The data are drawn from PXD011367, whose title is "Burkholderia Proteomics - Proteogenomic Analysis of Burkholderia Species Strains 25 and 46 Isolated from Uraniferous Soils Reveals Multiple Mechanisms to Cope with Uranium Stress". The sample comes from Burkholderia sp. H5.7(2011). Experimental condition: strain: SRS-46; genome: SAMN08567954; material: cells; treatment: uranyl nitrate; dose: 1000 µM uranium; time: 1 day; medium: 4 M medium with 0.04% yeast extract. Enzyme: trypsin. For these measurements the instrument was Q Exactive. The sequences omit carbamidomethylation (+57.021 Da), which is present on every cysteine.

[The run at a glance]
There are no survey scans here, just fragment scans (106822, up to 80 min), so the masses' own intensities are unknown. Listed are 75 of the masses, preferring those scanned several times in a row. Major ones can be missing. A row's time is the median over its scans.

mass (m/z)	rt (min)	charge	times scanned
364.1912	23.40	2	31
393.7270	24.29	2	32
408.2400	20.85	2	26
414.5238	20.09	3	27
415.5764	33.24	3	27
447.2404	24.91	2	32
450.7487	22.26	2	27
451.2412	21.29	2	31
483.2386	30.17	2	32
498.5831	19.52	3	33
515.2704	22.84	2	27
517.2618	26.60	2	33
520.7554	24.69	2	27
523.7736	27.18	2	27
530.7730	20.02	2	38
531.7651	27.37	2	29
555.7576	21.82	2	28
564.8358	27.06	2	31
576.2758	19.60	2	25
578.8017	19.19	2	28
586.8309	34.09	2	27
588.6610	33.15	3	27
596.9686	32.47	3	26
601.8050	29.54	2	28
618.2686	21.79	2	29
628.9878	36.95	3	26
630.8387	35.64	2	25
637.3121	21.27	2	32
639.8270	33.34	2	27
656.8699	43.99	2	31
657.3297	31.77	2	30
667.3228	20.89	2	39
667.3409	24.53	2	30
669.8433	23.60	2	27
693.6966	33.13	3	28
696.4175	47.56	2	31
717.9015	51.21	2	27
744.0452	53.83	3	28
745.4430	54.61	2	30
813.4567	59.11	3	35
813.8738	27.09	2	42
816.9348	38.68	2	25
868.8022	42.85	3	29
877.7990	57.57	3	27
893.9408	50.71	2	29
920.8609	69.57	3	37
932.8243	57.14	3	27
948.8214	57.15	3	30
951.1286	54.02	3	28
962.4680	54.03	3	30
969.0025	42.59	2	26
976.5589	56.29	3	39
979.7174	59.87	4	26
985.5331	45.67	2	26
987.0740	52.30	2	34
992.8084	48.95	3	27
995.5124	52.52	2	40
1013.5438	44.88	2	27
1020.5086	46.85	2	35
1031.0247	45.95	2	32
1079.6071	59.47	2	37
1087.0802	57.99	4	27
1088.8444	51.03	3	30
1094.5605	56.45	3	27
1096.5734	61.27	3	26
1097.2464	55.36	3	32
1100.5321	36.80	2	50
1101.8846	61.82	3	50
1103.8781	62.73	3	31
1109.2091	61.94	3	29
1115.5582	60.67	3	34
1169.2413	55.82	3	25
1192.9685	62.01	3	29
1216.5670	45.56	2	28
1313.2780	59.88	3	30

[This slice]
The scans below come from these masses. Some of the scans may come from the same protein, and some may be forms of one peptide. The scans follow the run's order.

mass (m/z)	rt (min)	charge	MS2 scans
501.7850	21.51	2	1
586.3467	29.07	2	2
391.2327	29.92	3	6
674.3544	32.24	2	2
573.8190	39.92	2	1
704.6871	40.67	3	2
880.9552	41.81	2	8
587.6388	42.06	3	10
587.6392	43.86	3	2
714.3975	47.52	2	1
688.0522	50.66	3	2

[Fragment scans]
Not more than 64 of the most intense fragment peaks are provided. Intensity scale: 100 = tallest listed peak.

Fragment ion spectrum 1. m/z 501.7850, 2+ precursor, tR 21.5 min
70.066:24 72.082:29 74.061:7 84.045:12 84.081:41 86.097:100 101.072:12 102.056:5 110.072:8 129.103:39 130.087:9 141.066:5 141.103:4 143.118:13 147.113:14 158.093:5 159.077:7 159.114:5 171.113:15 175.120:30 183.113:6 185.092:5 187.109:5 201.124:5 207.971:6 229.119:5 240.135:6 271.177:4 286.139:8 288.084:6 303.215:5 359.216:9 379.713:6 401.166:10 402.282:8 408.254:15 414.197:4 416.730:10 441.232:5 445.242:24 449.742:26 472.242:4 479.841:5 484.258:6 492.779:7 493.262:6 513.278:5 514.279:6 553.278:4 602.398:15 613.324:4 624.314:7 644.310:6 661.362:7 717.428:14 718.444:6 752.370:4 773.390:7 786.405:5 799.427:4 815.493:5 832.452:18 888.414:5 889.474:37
Suggested sequence: LGDDVTVKR
Estimated confidence: 99%
Competing matches: none
From: LexA repressor (lexA, A0A0J6A5K1, Burkholderia cepacia)
Fragment annotation:
- imm. V, 72.082
- imm. T, 74.061
- imm. K-NH3, 84.081
- imm. L/I, 86.097
- a2, 143.118
- y1-NH3, 158.093
- b2, 171.113
- y1, 175.120
- int(VT-H2O), 183.113
- int(VT), 201.124
- b3, 286.139
- int(GDD), 288.084
- y2, 303.215
- y6++, 359.216
- b4, 401.166
- y3, 402.282
- y7++, 416.730
- y8++, 445.242
- precursor-H2O++, 492.779
- y5, 602.398
- y6, 717.428
- y7, 832.452
- y8, 889.474

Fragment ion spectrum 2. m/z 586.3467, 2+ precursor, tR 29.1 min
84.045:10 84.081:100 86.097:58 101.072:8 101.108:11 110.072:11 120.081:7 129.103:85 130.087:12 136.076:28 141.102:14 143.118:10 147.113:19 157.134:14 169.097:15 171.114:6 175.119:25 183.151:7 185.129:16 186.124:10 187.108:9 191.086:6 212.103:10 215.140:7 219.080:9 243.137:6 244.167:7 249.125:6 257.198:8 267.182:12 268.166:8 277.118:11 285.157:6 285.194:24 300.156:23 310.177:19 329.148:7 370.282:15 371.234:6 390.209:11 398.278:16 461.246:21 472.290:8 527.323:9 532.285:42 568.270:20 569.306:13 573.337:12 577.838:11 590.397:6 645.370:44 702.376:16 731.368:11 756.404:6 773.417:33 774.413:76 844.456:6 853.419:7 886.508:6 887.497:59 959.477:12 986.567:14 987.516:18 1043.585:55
Suggested sequence: KGVIELAAGASR
Estimated confidence: 99%
Competing matches: none
From: LexA repressor (lexA, A0A0J6A5K1, Burkholderia cepacia)
Fragment annotation:
- imm. E-H2O, 84.045
- imm. K-NH3, 84.081
- imm. L/I, 86.097
- a1, 101.108
- int(LA-CO), 157.134
- b2-NH3, 169.097
- y1, 175.119
- int(LA), 185.129
- b2, 186.124
- int(IE-CO), 215.140
- int(IE), 243.137
- a3, 257.198
- b3-H2O, 267.182
- b3-NH3, 268.166
- b3, 285.194
- a4, 370.282
- y4, 390.209
- b4, 398.278
- y5, 461.246
- b5, 527.323
- y6, 532.285
- precursor-NH3++, 577.838
- y7, 645.370
- y8-H2O, 756.404
- y8, 774.413
- y9, 887.497
- y10, 986.567
- y11, 1043.585

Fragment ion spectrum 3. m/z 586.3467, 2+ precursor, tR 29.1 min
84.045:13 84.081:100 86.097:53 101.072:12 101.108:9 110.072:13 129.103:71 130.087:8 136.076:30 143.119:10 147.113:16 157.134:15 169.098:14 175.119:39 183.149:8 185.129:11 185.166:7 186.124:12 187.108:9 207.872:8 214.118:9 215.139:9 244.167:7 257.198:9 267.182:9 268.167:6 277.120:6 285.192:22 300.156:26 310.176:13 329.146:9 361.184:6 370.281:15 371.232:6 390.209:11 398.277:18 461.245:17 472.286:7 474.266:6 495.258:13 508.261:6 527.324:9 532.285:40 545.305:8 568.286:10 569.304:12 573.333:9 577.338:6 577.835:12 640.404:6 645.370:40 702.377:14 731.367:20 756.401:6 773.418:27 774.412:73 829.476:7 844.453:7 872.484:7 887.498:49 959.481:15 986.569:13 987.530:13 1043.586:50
Same precursor as scan 2 and at about the same time. Shared peaks include that scan's y4, y5, y6, y7, y8, y9, y10 and y11.
Suggested sequence: KGVIELAAGASR
Estimated confidence: 99%
Competing matches: none
From: LexA repressor (lexA, A0A0J6A5K1, Burkholderia cepacia)
Fragment annotation:
- imm. E-H2O, 84.045
- imm. K-NH3, 84.081
- imm. L/I, 86.097
- a1, 101.108
- int(LA-CO), 157.134
- b2-NH3, 169.098
- y1, 175.119
- int(LA), 185.129
- b2, 186.124
- a3, 257.198
- b3-H2O, 267.182
- b3-NH3, 268.167
- b3, 285.192
- a4, 370.281
- y4, 390.209
- b4, 398.277
- y5, 461.245
- b5, 527.324
- y6, 532.285
- precursor-H2O++, 577.338
- precursor-NH3++, 577.835
- b6, 640.404
- y7, 645.370
- y8-H2O, 756.401
- y8, 774.412
- y9, 887.498
- y10, 986.569
- y11, 1043.586

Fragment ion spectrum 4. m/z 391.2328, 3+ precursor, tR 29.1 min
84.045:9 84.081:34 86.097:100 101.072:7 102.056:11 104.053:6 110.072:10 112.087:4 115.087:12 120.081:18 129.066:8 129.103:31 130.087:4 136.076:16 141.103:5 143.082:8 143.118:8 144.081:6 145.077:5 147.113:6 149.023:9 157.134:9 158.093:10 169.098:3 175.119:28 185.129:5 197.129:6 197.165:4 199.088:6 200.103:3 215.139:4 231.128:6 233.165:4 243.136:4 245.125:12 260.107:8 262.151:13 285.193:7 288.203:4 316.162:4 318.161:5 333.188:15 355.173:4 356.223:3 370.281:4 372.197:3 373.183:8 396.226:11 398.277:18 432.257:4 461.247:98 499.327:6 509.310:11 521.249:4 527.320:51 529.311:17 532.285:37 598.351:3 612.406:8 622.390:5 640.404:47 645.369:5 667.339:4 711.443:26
The same neutral mass as scan 2, at another charge and at about the same time. Shared peaks include that scan's b3, b4, b5, y1, y5, y6 and y7.
Suggested sequence: KGVIELAAGASR
Estimated confidence: 99%
Competing matches: none
From: LexA repressor (lexA, A0A0J6A5K1, Burkholderia cepacia)
Fragment annotation:
- imm. E-H2O, 84.045
- imm. K-NH3, 84.081
- imm. L/I, 86.097
- int(AG-CO), 101.072
- imm. E, 102.056
- imm. R-NH3, 112.087
- int(AA-CO), 115.087
- int(AG), 129.066
- int(AA), 143.082
- int(LA-CO), 157.134
- y1-NH3, 158.093
- b2-NH3, 169.098
- y1, 175.119
- int(LA), 185.129
- int(AAG), 200.103
- int(IE-CO), 215.139
- y5++, 231.128
- int(IE), 243.136
- y2-NH3, 245.125
- y2, 262.151
- b3, 285.193
- y3-NH3, 316.162
- y3, 333.188
- b7++, 356.223
- a4, 370.281
- y4-H2O, 372.197
- y4-NH3, 373.183
- b4, 398.277
- y5, 461.247
- a5, 499.327
- b5-H2O, 509.310
- b5, 527.320
- y6, 532.285
- a6, 612.406
- b6-H2O, 622.390
- b6, 640.404
- y7, 645.369
- b7, 711.443

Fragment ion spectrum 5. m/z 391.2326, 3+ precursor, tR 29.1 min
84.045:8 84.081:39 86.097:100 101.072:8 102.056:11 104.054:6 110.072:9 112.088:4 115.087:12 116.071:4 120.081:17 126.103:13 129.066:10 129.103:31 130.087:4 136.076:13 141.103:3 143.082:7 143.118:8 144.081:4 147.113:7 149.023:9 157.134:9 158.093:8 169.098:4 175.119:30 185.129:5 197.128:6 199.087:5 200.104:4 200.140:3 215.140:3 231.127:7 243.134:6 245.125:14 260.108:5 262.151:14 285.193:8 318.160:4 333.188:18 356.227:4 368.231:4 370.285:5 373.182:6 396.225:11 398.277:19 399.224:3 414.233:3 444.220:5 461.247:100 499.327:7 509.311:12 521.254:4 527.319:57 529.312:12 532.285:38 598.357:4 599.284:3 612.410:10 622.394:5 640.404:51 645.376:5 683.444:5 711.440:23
The same precursor as scan 4 and at about the same time. Recurring here: that scan's b7, b7++, y1, y2, y3, y5, y5++ and y6.
Suggested sequence: KGVIELAAGASR
Estimated confidence: 99%
Competing matches: none
From: LexA repressor (lexA, A0A0J6A5K1, Burkholderia cepacia)
Fragment annotation:
- imm. E-H2O, 84.045
- imm. K-NH3, 84.081
- imm. L/I, 86.097
- int(AG-CO), 101.072
- imm. E, 102.056
- imm. R-NH3, 112.088
- int(AA-CO), 115.087
- int(AG), 129.066
- int(AA), 143.082
- int(LA-CO), 157.134
- y1-NH3, 158.093
- b2-NH3, 169.098
- y1, 175.119
- int(LA), 185.129
- int(AAG), 200.104
- int(IE-CO), 215.140
- y5++, 231.127
- int(IE), 243.134
- y2-NH3, 245.125
- y2, 262.151
- b3, 285.193
- y3, 333.188
- b7++, 356.227
- y4-NH3, 373.182
- b4, 398.277
- int(GVIE), 399.224
- y5-NH3, 444.220
- y5, 461.247
- a5, 499.327
- b5-H2O, 509.311
- b5, 527.319
- y6, 532.285
- a6, 612.410
- b6-H2O, 622.394
- b6, 640.404
- a7, 683.444
- b7, 711.440

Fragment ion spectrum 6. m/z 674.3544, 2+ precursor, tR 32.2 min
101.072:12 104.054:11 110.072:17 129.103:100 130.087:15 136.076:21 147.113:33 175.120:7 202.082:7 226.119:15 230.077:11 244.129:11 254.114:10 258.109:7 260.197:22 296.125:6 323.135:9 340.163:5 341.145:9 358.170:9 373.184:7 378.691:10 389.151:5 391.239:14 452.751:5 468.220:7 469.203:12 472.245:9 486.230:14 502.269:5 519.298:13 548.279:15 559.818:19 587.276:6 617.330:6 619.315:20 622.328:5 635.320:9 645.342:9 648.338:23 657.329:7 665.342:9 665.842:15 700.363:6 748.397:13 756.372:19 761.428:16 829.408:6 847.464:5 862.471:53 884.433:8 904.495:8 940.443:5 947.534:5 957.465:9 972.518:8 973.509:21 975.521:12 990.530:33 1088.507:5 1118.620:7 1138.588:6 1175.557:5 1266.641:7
Suggested sequence: NDKQTIEQMLK
Estimated confidence: 99%
Competing matches: none
From: Elongation factor Ts (tsf, A0A0J5WH63, Burkholderia cepacia)
Fragment annotation:
- imm. Q, 101.072
- imm. M, 104.054
- y1-H2O, 129.103
- y1-NH3, 130.087
- y1, 147.113
- a2, 202.082
- b2, 230.077
- int(DK), 244.129
- int(EQ), 258.109
- y2, 260.197
- b3-H2O, 340.163
- b3-NH3, 341.145
- b3, 358.170
- int(EQM), 389.151
- y3, 391.239
- b4-H2O, 468.220
- b4-NH3, 469.203
- b4, 486.230
- y4-NH3, 502.269
- y4, 519.298
- y9++, 559.818
- b5, 587.276
- y10++, 617.330
- y5, 648.338
- precursor-H2O++, 665.342
- precursor-NH3++, 665.842
- b6, 700.363
- y6, 761.428
- b7, 829.408
- y7, 862.471
- b8-NH3, 940.443
- b8, 957.465
- y8-H2O, 972.518
- y8-NH3, 973.509
- y8, 990.530
- b9, 1088.507
- y9, 1118.620

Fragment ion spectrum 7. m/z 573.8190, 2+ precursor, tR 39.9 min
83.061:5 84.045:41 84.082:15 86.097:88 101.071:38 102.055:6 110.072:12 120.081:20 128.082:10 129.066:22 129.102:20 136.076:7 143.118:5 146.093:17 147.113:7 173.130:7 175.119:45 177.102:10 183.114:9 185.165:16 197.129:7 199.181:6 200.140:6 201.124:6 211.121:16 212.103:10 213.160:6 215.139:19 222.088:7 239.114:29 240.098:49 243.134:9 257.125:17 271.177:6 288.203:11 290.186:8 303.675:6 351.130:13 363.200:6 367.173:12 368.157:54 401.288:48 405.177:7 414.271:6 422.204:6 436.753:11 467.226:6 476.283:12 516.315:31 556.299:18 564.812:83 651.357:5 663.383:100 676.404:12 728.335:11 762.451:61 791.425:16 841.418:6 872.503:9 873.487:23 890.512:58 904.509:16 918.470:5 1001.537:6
Suggested sequence: QQQVFDLIR
Estimated confidence: 99%
Competing matches: none
From: LexA repressor (lexA, A0A0J6A5K1, Burkholderia cepacia)
Fragment annotation:
- imm. Q-NH3, 84.045
- imm. L/I, 86.097
- a1, 101.071
- imm. F, 120.081
- y1, 175.119
- b2-H2O, 239.114
- b2-NH3, 240.098
- b2, 257.125
- y2-NH3, 271.177
- y2, 288.203
- b3-H2O, 367.173
- b3-NH3, 368.157
- y3, 401.288
- y7-H2O++, 436.753
- b4-NH3, 467.226
- y4, 516.315
- precursor-H2O++, 564.812
- y5, 663.383
- b6-H2O, 728.335
- y6, 762.451
- b7-H2O, 841.418
- y7-H2O, 872.503
- y7-NH3, 873.487
- y7, 890.512
- y8-NH3, 1001.537
Probable co-eluting peptide: ELLDTVISTR (2+, m/z 573.82): b2 243.134, y3 363.200, y4 476.283, y6 676.404, y7 791.425, y8 904.509

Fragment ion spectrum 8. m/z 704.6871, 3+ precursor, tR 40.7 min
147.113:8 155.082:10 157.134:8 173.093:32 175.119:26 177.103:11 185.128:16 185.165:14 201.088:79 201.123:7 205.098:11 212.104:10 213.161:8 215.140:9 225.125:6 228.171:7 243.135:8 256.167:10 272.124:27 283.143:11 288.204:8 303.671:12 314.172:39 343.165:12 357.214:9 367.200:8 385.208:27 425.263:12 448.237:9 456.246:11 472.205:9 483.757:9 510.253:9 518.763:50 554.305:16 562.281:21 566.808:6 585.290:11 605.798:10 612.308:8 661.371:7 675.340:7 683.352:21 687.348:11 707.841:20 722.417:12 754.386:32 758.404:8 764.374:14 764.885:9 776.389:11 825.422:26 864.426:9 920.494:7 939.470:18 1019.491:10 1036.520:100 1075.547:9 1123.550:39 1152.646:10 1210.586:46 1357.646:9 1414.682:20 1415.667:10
Suggested sequence: AEIAAELGFSSPNAAEEHLR
Estimated confidence: 99%
Competing matches: none
From: LexA repressor (lexA, A0A0J6A5K1, Burkholderia cepacia)
Fragment annotation:
- int(IA-CO), 157.134
- a2, 173.093
- y1, 175.119
- int(GF-CO), 177.103
- int(IA), 185.128
- b2, 201.088
- int(GF), 205.098
- int(PN), 212.104
- int(EI-CO), 215.140
- int(EI-H2O), 225.125
- int(EI), 243.135
- int(IAA), 256.167
- int(AAE), 272.124
- int(PNA), 283.143
- y2, 288.204
- b3, 314.172
- a4, 357.214
- b4-H2O, 367.200
- b4, 385.208
- y3, 425.263
- b5, 456.246
- y9-NH3++, 510.253
- y9++, 518.763
- y4, 554.305
- y10++, 562.281
- b6, 585.290
- y11++, 605.798
- y5, 683.352
- y13++, 707.841
- y6, 754.386
- y7, 825.422
- y16++, 864.426
- y8, 939.470
- y9-NH3, 1019.491
- y9, 1036.520
- y10, 1123.550
- y11, 1210.586
- y12, 1357.646
- y13, 1414.682

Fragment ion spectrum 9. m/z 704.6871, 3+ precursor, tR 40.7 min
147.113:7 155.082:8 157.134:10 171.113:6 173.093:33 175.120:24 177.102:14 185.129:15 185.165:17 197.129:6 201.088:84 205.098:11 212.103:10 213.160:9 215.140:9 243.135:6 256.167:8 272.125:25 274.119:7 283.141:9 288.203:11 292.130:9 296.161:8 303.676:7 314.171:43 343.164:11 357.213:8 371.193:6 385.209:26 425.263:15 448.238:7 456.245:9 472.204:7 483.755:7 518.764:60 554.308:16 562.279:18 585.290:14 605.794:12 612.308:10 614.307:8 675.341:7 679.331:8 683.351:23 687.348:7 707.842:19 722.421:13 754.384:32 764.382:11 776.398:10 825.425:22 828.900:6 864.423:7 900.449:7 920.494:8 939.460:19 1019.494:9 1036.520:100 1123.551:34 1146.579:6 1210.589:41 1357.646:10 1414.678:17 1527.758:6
The same precursor as scan 8 and at about the same time. Shared peaks include scan 8's y10, y10++, y11, y11++, y12, y13, y13++ and y16++.
Suggested sequence: AEIAAELGFSSPNAAEEHLR
Estimated confidence: 99%
Competing matches: none
From: LexA repressor (lexA, A0A0J6A5K1, Burkholderia cepacia)
Fragment annotation:
- int(IA-CO), 157.134
- int(LG), 171.113
- a2, 173.093
- y1, 175.120
- int(GF-CO), 177.102
- int(IA), 185.129
- b2, 201.088
- int(GF), 205.098
- int(PN), 212.103
- int(EI-CO), 215.140
- int(EI), 243.135
- int(IAA), 256.167
- int(AAE), 272.125
- int(GFS-H2O), 274.119
- int(PNA), 283.141
- y2, 288.203
- int(GFS), 292.130
- b3-H2O, 296.161
- b3, 314.171
- a4, 357.213
- int(AELG), 371.193
- b4, 385.209
- y3, 425.263
- b5, 456.245
- y9++, 518.764
- y4, 554.308
- y10++, 562.279
- b6, 585.290
- y11++, 605.794
- y12++, 679.331
- y5, 683.351
- y13++, 707.842
- y6, 754.384
- y14++, 764.382
- y7, 825.425
- y15++, 828.900
- y16++, 864.423
- y8, 939.460
- y9-NH3, 1019.494
- y9, 1036.520
- y10, 1123.551
- y11, 1210.589
- y12, 1357.646
- y13, 1414.678
- y14, 1527.758

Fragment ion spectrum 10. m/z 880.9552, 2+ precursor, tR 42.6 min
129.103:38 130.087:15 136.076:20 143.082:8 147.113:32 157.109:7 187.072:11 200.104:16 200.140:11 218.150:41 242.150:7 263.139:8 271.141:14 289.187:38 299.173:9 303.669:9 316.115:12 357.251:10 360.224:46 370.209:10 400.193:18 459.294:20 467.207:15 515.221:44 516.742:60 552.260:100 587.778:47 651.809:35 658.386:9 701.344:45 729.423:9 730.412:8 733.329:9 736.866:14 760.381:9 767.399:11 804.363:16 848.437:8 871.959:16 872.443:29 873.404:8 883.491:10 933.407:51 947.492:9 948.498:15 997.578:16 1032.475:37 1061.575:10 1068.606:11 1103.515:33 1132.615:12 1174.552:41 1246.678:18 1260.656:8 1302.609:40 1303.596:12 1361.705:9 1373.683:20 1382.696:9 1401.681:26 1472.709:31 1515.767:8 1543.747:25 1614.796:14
Suggested sequence: RQDDFAAEVAAQVAAAK
Estimated confidence: 99%
Competing matches: none
From: Elongation factor Ts (tsf, A0A0J5WH63, Burkholderia cepacia)
Fragment annotation:
- y1-H2O, 129.103
- y1-NH3, 130.087
- int(AA), 143.082
- y1, 147.113
- int(AQ), 200.104
- y2-H2O, 200.140
- y2, 218.150
- int(VAA), 242.150
- int(AAQ), 271.141
- y3, 289.187
- int(AQV), 299.173
- y4, 360.224
- int(VAAQ), 370.209
- b3, 400.193
- y5, 459.294
- b8++, 467.207
- b4, 515.221
- b9++, 516.742
- b10++, 552.260
- b11++, 587.778
- b12++, 651.809
- y7, 658.386
- b13++, 701.344
- y8, 729.423
- b6, 733.329
- b14++, 736.866
- b7, 804.363
- precursor-NH3++, 872.443
- b8, 933.407
- b9, 1032.475
- b10, 1103.515
- b11, 1174.552
- y13, 1246.678
- b12, 1302.609
- y14, 1361.705
- a13, 1373.683
- b13, 1401.681
- b14, 1472.709
- b15, 1543.747
- b16, 1614.796

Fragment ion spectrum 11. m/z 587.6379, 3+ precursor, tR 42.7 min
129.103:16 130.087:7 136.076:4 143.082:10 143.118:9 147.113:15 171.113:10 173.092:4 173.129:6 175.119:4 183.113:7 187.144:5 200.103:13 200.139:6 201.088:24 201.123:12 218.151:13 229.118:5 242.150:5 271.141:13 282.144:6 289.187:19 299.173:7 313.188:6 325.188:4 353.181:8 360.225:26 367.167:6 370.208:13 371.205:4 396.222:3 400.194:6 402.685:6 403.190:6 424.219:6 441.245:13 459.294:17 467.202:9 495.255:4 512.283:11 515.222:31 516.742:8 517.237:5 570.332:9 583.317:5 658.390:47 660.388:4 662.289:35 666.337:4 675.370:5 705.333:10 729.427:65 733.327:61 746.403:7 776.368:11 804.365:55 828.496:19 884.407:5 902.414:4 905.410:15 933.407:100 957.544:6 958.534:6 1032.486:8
Same neutral mass as scan 10, at another charge and at about the same time. Shared peaks include scan 10's b9++, y1, y2, y3, y4, y5, y7 and y8.
Suggested sequence: RQDDFAAEVAAQVAAAK
Estimated confidence: 99%
Competing matches: none
From: Elongation factor Ts (tsf, A0A0J5WH63, Burkholderia cepacia)
Fragment annotation:
- y1-H2O, 129.103
- y1-NH3, 130.087
- int(AA), 143.082
- int(VA-CO), 143.118
- y1, 147.113
- int(VA), 171.113
- int(AE-CO), 173.092
- int(AQ), 200.103
- y2-H2O, 200.139
- int(AE), 201.088
- y2-NH3, 201.123
- y2, 218.151
- int(EV), 229.118
- int(VAA), 242.150
- int(AAQ), 271.141
- y3, 289.187
- int(AQV), 299.173
- int(VAAA), 313.188
- y4, 360.225
- b6++, 367.167
- int(VAAQ), 370.208
- b3, 400.194
- b7++, 402.685
- b7++ 13C, 403.190
- y5, 459.294
- b8++, 467.202
- b4, 515.222
- b9++, 516.742
- y6-NH3, 570.332
- y7, 658.390
- b5, 662.289
- a6, 705.333
- y8, 729.427
- b6, 733.327
- a7, 776.368
- b7, 804.365
- y9, 828.496
- a8, 905.410
- b8, 933.407
- y10, 957.544
- b9, 1032.486

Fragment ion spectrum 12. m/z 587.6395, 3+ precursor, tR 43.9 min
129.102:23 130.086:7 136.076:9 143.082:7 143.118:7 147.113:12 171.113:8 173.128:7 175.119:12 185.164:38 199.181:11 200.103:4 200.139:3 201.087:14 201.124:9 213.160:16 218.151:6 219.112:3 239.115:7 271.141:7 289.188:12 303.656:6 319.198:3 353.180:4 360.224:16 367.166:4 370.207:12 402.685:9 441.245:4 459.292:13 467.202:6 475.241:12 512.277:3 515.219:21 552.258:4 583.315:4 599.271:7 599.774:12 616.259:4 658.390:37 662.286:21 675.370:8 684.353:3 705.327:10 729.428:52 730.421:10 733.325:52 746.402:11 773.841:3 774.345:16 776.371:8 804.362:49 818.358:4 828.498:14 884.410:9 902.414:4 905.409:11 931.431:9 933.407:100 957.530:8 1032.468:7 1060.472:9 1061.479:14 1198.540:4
Same neutral mass as scan 10, at another charge. The peaks in common include scan 10's b10++, y1, y2, y3, y4, y5, y7 and y8.
Suggested sequence: RQDDFAAEVAAQVAAAK
Estimated confidence: 99%
Competing matches: none
From: Elongation factor Ts (tsf, A0A0J5WH63, Burkholderia cepacia)
Fragment annotation:
- y1-H2O, 129.102
- y1-NH3, 130.086
- int(AA), 143.082
- int(VA-CO), 143.118
- y1, 147.113
- int(VA), 171.113
- int(AQ), 200.103
- y2-H2O, 200.139
- int(AE), 201.087
- y2-NH3, 201.124
- y2, 218.151
- int(FA), 219.112
- int(AAQ), 271.141
- y3, 289.188
- y4, 360.224
- b6++, 367.166
- int(VAAQ), 370.207
- b7++, 402.685
- y5, 459.292
- b8++, 467.202
- b4, 515.219
- b10++, 552.258
- y7, 658.390
- b5, 662.286
- a6, 705.327
- y8, 729.428
- b6, 733.325
- a7, 776.371
- b7, 804.362
- y9, 828.498
- a8, 905.409
- b8, 933.407
- y10, 957.530
- b9, 1032.468

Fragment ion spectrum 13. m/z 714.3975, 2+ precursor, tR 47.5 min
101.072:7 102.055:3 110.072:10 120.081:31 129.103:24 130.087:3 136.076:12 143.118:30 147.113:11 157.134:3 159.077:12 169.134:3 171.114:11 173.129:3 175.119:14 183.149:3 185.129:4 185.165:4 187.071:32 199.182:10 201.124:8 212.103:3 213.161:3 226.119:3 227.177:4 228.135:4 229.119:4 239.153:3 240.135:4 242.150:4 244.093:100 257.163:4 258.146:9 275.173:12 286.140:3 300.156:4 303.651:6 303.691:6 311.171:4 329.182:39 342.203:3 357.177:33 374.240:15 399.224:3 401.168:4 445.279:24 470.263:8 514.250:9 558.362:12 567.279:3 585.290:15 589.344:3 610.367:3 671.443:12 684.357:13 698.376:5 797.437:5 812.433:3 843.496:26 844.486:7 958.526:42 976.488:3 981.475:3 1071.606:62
Suggested sequence: DAGILDGDLLAVQK
Estimated confidence: 90%
Competing matches: none
From: LexA repressor (lexA, A0A0J6A5K1, Burkholderia cepacia)
Fragment annotation:
- imm. Q, 101.072
- y1-H2O, 129.103
- y1-NH3, 130.087
- int(GI-CO), 143.118
- y1, 147.113
- int(LA-CO), 157.134
- a2, 159.077
- int(GI), 171.114
- int(LA), 185.129
- b2, 187.071
- int(IL-CO), 199.182
- int(LD-CO), 201.124
- int(IL), 227.177
- int(VQ), 228.135
- int(LD), 229.119
- int(AGI), 242.150
- b3, 244.093
- y2-H2O, 257.163
- y2-NH3, 258.146
- y2, 275.173
- int(LDG), 286.140
- a4, 329.182
- int(ILD), 342.203
- b4, 357.177
- y3, 374.240
- int(GILD), 399.224
- int(LDGD), 401.168
- y4, 445.279
- b5, 470.263
- y5, 558.362
- b6-H2O, 567.279
- b6, 585.290
- y6, 671.443
- y8, 843.496
- y9, 958.526
- y10, 1071.606

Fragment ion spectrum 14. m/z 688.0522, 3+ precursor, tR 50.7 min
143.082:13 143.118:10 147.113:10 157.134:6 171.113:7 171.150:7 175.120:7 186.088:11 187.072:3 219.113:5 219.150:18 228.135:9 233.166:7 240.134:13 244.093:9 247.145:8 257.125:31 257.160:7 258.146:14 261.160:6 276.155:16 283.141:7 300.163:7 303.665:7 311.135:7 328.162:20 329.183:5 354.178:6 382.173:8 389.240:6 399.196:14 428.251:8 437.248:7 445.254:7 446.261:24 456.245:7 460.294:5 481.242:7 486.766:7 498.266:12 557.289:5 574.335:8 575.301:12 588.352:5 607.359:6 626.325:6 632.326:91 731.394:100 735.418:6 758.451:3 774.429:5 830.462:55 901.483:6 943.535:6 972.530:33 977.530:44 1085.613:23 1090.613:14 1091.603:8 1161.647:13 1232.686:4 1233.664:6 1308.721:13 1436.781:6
Suggested sequence: AANAAVQKFALFVVGEGIEK
Estimated confidence: 99%
Competing matches: none
From: Elongation factor Ts (tsf, A0A0J5WH63, Burkholderia cepacia)
Fragment annotation:
- b2, 143.082
- int(AV-CO), 143.118
- y1, 147.113
- int(AV), 171.113
- int(AN), 186.088
- int(GE), 187.072
- int(FA), 219.113
- int(FV-CO), 219.150
- int(VQ), 228.135
- int(LF-CO), 233.166
- int(GEG), 244.093
- int(FV), 247.145
- b3, 257.125
- int(QK), 257.160
- y2-H2O, 258.146
- int(LF), 261.160
- y2, 276.155
- b4-NH3, 311.135
- b4, 328.162
- b5-NH3, 382.173
- y3, 389.240
- b5, 399.196
- y4-H2O, 428.251
- y4, 446.261
- int(KFAL), 460.294
- b6-NH3, 481.242
- b10++, 486.766
- b6, 498.266
- y5-H2O, 557.289
- y5, 575.301
- b7, 626.325
- y6, 632.326
- y7, 731.394
- b15-H2O++, 735.418
- y14-NH3++, 774.429
- y8, 830.462
- b9, 901.483
- b10, 972.530
- y9, 977.530
- b11, 1085.613
- y10, 1090.613
- y11, 1161.647
- b12, 1232.686
- y12, 1308.721

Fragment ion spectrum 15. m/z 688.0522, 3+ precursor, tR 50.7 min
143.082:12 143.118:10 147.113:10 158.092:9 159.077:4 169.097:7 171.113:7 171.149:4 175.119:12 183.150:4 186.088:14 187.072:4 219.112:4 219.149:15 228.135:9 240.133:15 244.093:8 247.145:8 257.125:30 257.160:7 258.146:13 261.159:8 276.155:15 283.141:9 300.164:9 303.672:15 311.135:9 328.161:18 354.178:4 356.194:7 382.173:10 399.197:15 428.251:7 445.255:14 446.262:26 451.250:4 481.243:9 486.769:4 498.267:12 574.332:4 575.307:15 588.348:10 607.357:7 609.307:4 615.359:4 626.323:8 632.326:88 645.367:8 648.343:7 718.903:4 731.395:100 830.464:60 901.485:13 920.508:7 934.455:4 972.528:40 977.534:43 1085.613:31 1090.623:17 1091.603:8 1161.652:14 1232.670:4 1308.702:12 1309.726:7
Same precursor as scan 14 and at about the same time. Recurring here: scan 14's y5, y6, y7, y8, y9, y10, y11 and y12.
Suggested sequence: AANAAVQKFALFVVGEGIEK
Estimated confidence: 99%
Competing matches: none
From: Elongation factor Ts (tsf, A0A0J5WH63, Burkholderia cepacia)
Fragment annotation:
- b2, 143.082
- int(AV-CO), 143.118
- y1, 147.113
- int(AN-CO), 158.092
- int(GE-CO), 159.077
- int(AV), 171.113
- int(AN), 186.088
- int(GE), 187.072
- int(FA), 219.112
- int(FV-CO), 219.149
- int(VQ), 228.135
- int(GEG), 244.093
- int(FV), 247.145
- b3, 257.125
- int(QK), 257.160
- y2-H2O, 258.146
- int(LF), 261.159
- y2, 276.155
- b4-NH3, 311.135
- b4, 328.161
- int(NAAV), 356.194
- b5-NH3, 382.173
- b5, 399.197
- y4-H2O, 428.251
- y4, 446.262
- b9++, 451.250
- b6-NH3, 481.243
- b10++, 486.769
- b6, 498.267
- y5, 575.307
- b7-NH3, 609.307
- b7, 626.323
- y6, 632.326
- y13++, 718.903
- y7, 731.395
- y8, 830.464
- b9, 901.485
- b10, 972.528
- y9, 977.534
- b11, 1085.613
- y10, 1090.623
- y11, 1161.652
- b12, 1232.670
- y12, 1308.702

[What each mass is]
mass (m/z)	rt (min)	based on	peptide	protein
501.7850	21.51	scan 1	LGDDVTVKR	lexA
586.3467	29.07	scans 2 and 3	KGVIELAAGASR	lexA
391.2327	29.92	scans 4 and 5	KGVIELAAGASR	lexA
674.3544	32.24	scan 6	NDKQTIEQMLK	tsf
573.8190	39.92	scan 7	QQQVFDLIR	lexA
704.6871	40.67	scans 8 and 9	AEIAAELGFSSPNAAEEHLR	lexA
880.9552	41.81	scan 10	RQDDFAAEVAAQVAAAK	tsf
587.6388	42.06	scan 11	RQDDFAAEVAAQVAAAK	tsf
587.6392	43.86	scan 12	RQDDFAAEVAAQVAAAK	tsf
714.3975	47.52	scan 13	DAGILDGDLLAVQK	lexA
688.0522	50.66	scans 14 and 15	AANAAVQKFALFVVGEGIEK	tsf

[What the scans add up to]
- Scans 1, 2, 3, 4, 5, 7, 8, 9 and 13: 5 peptides of LexA repressor (lexA, A0A0J6A5K1, Burkholderia cepacia). These scans cover residues 8-16, 29-48, 53-64, 136-149 and 163-171 of its 215 residues.
- Scans 6, 10, 11, 12, 14 and 15: 3 peptides of Elongation factor Ts (tsf, A0A0J5WH63, Burkholderia cepacia). These scans cover residues 244-291 of its 293 residues.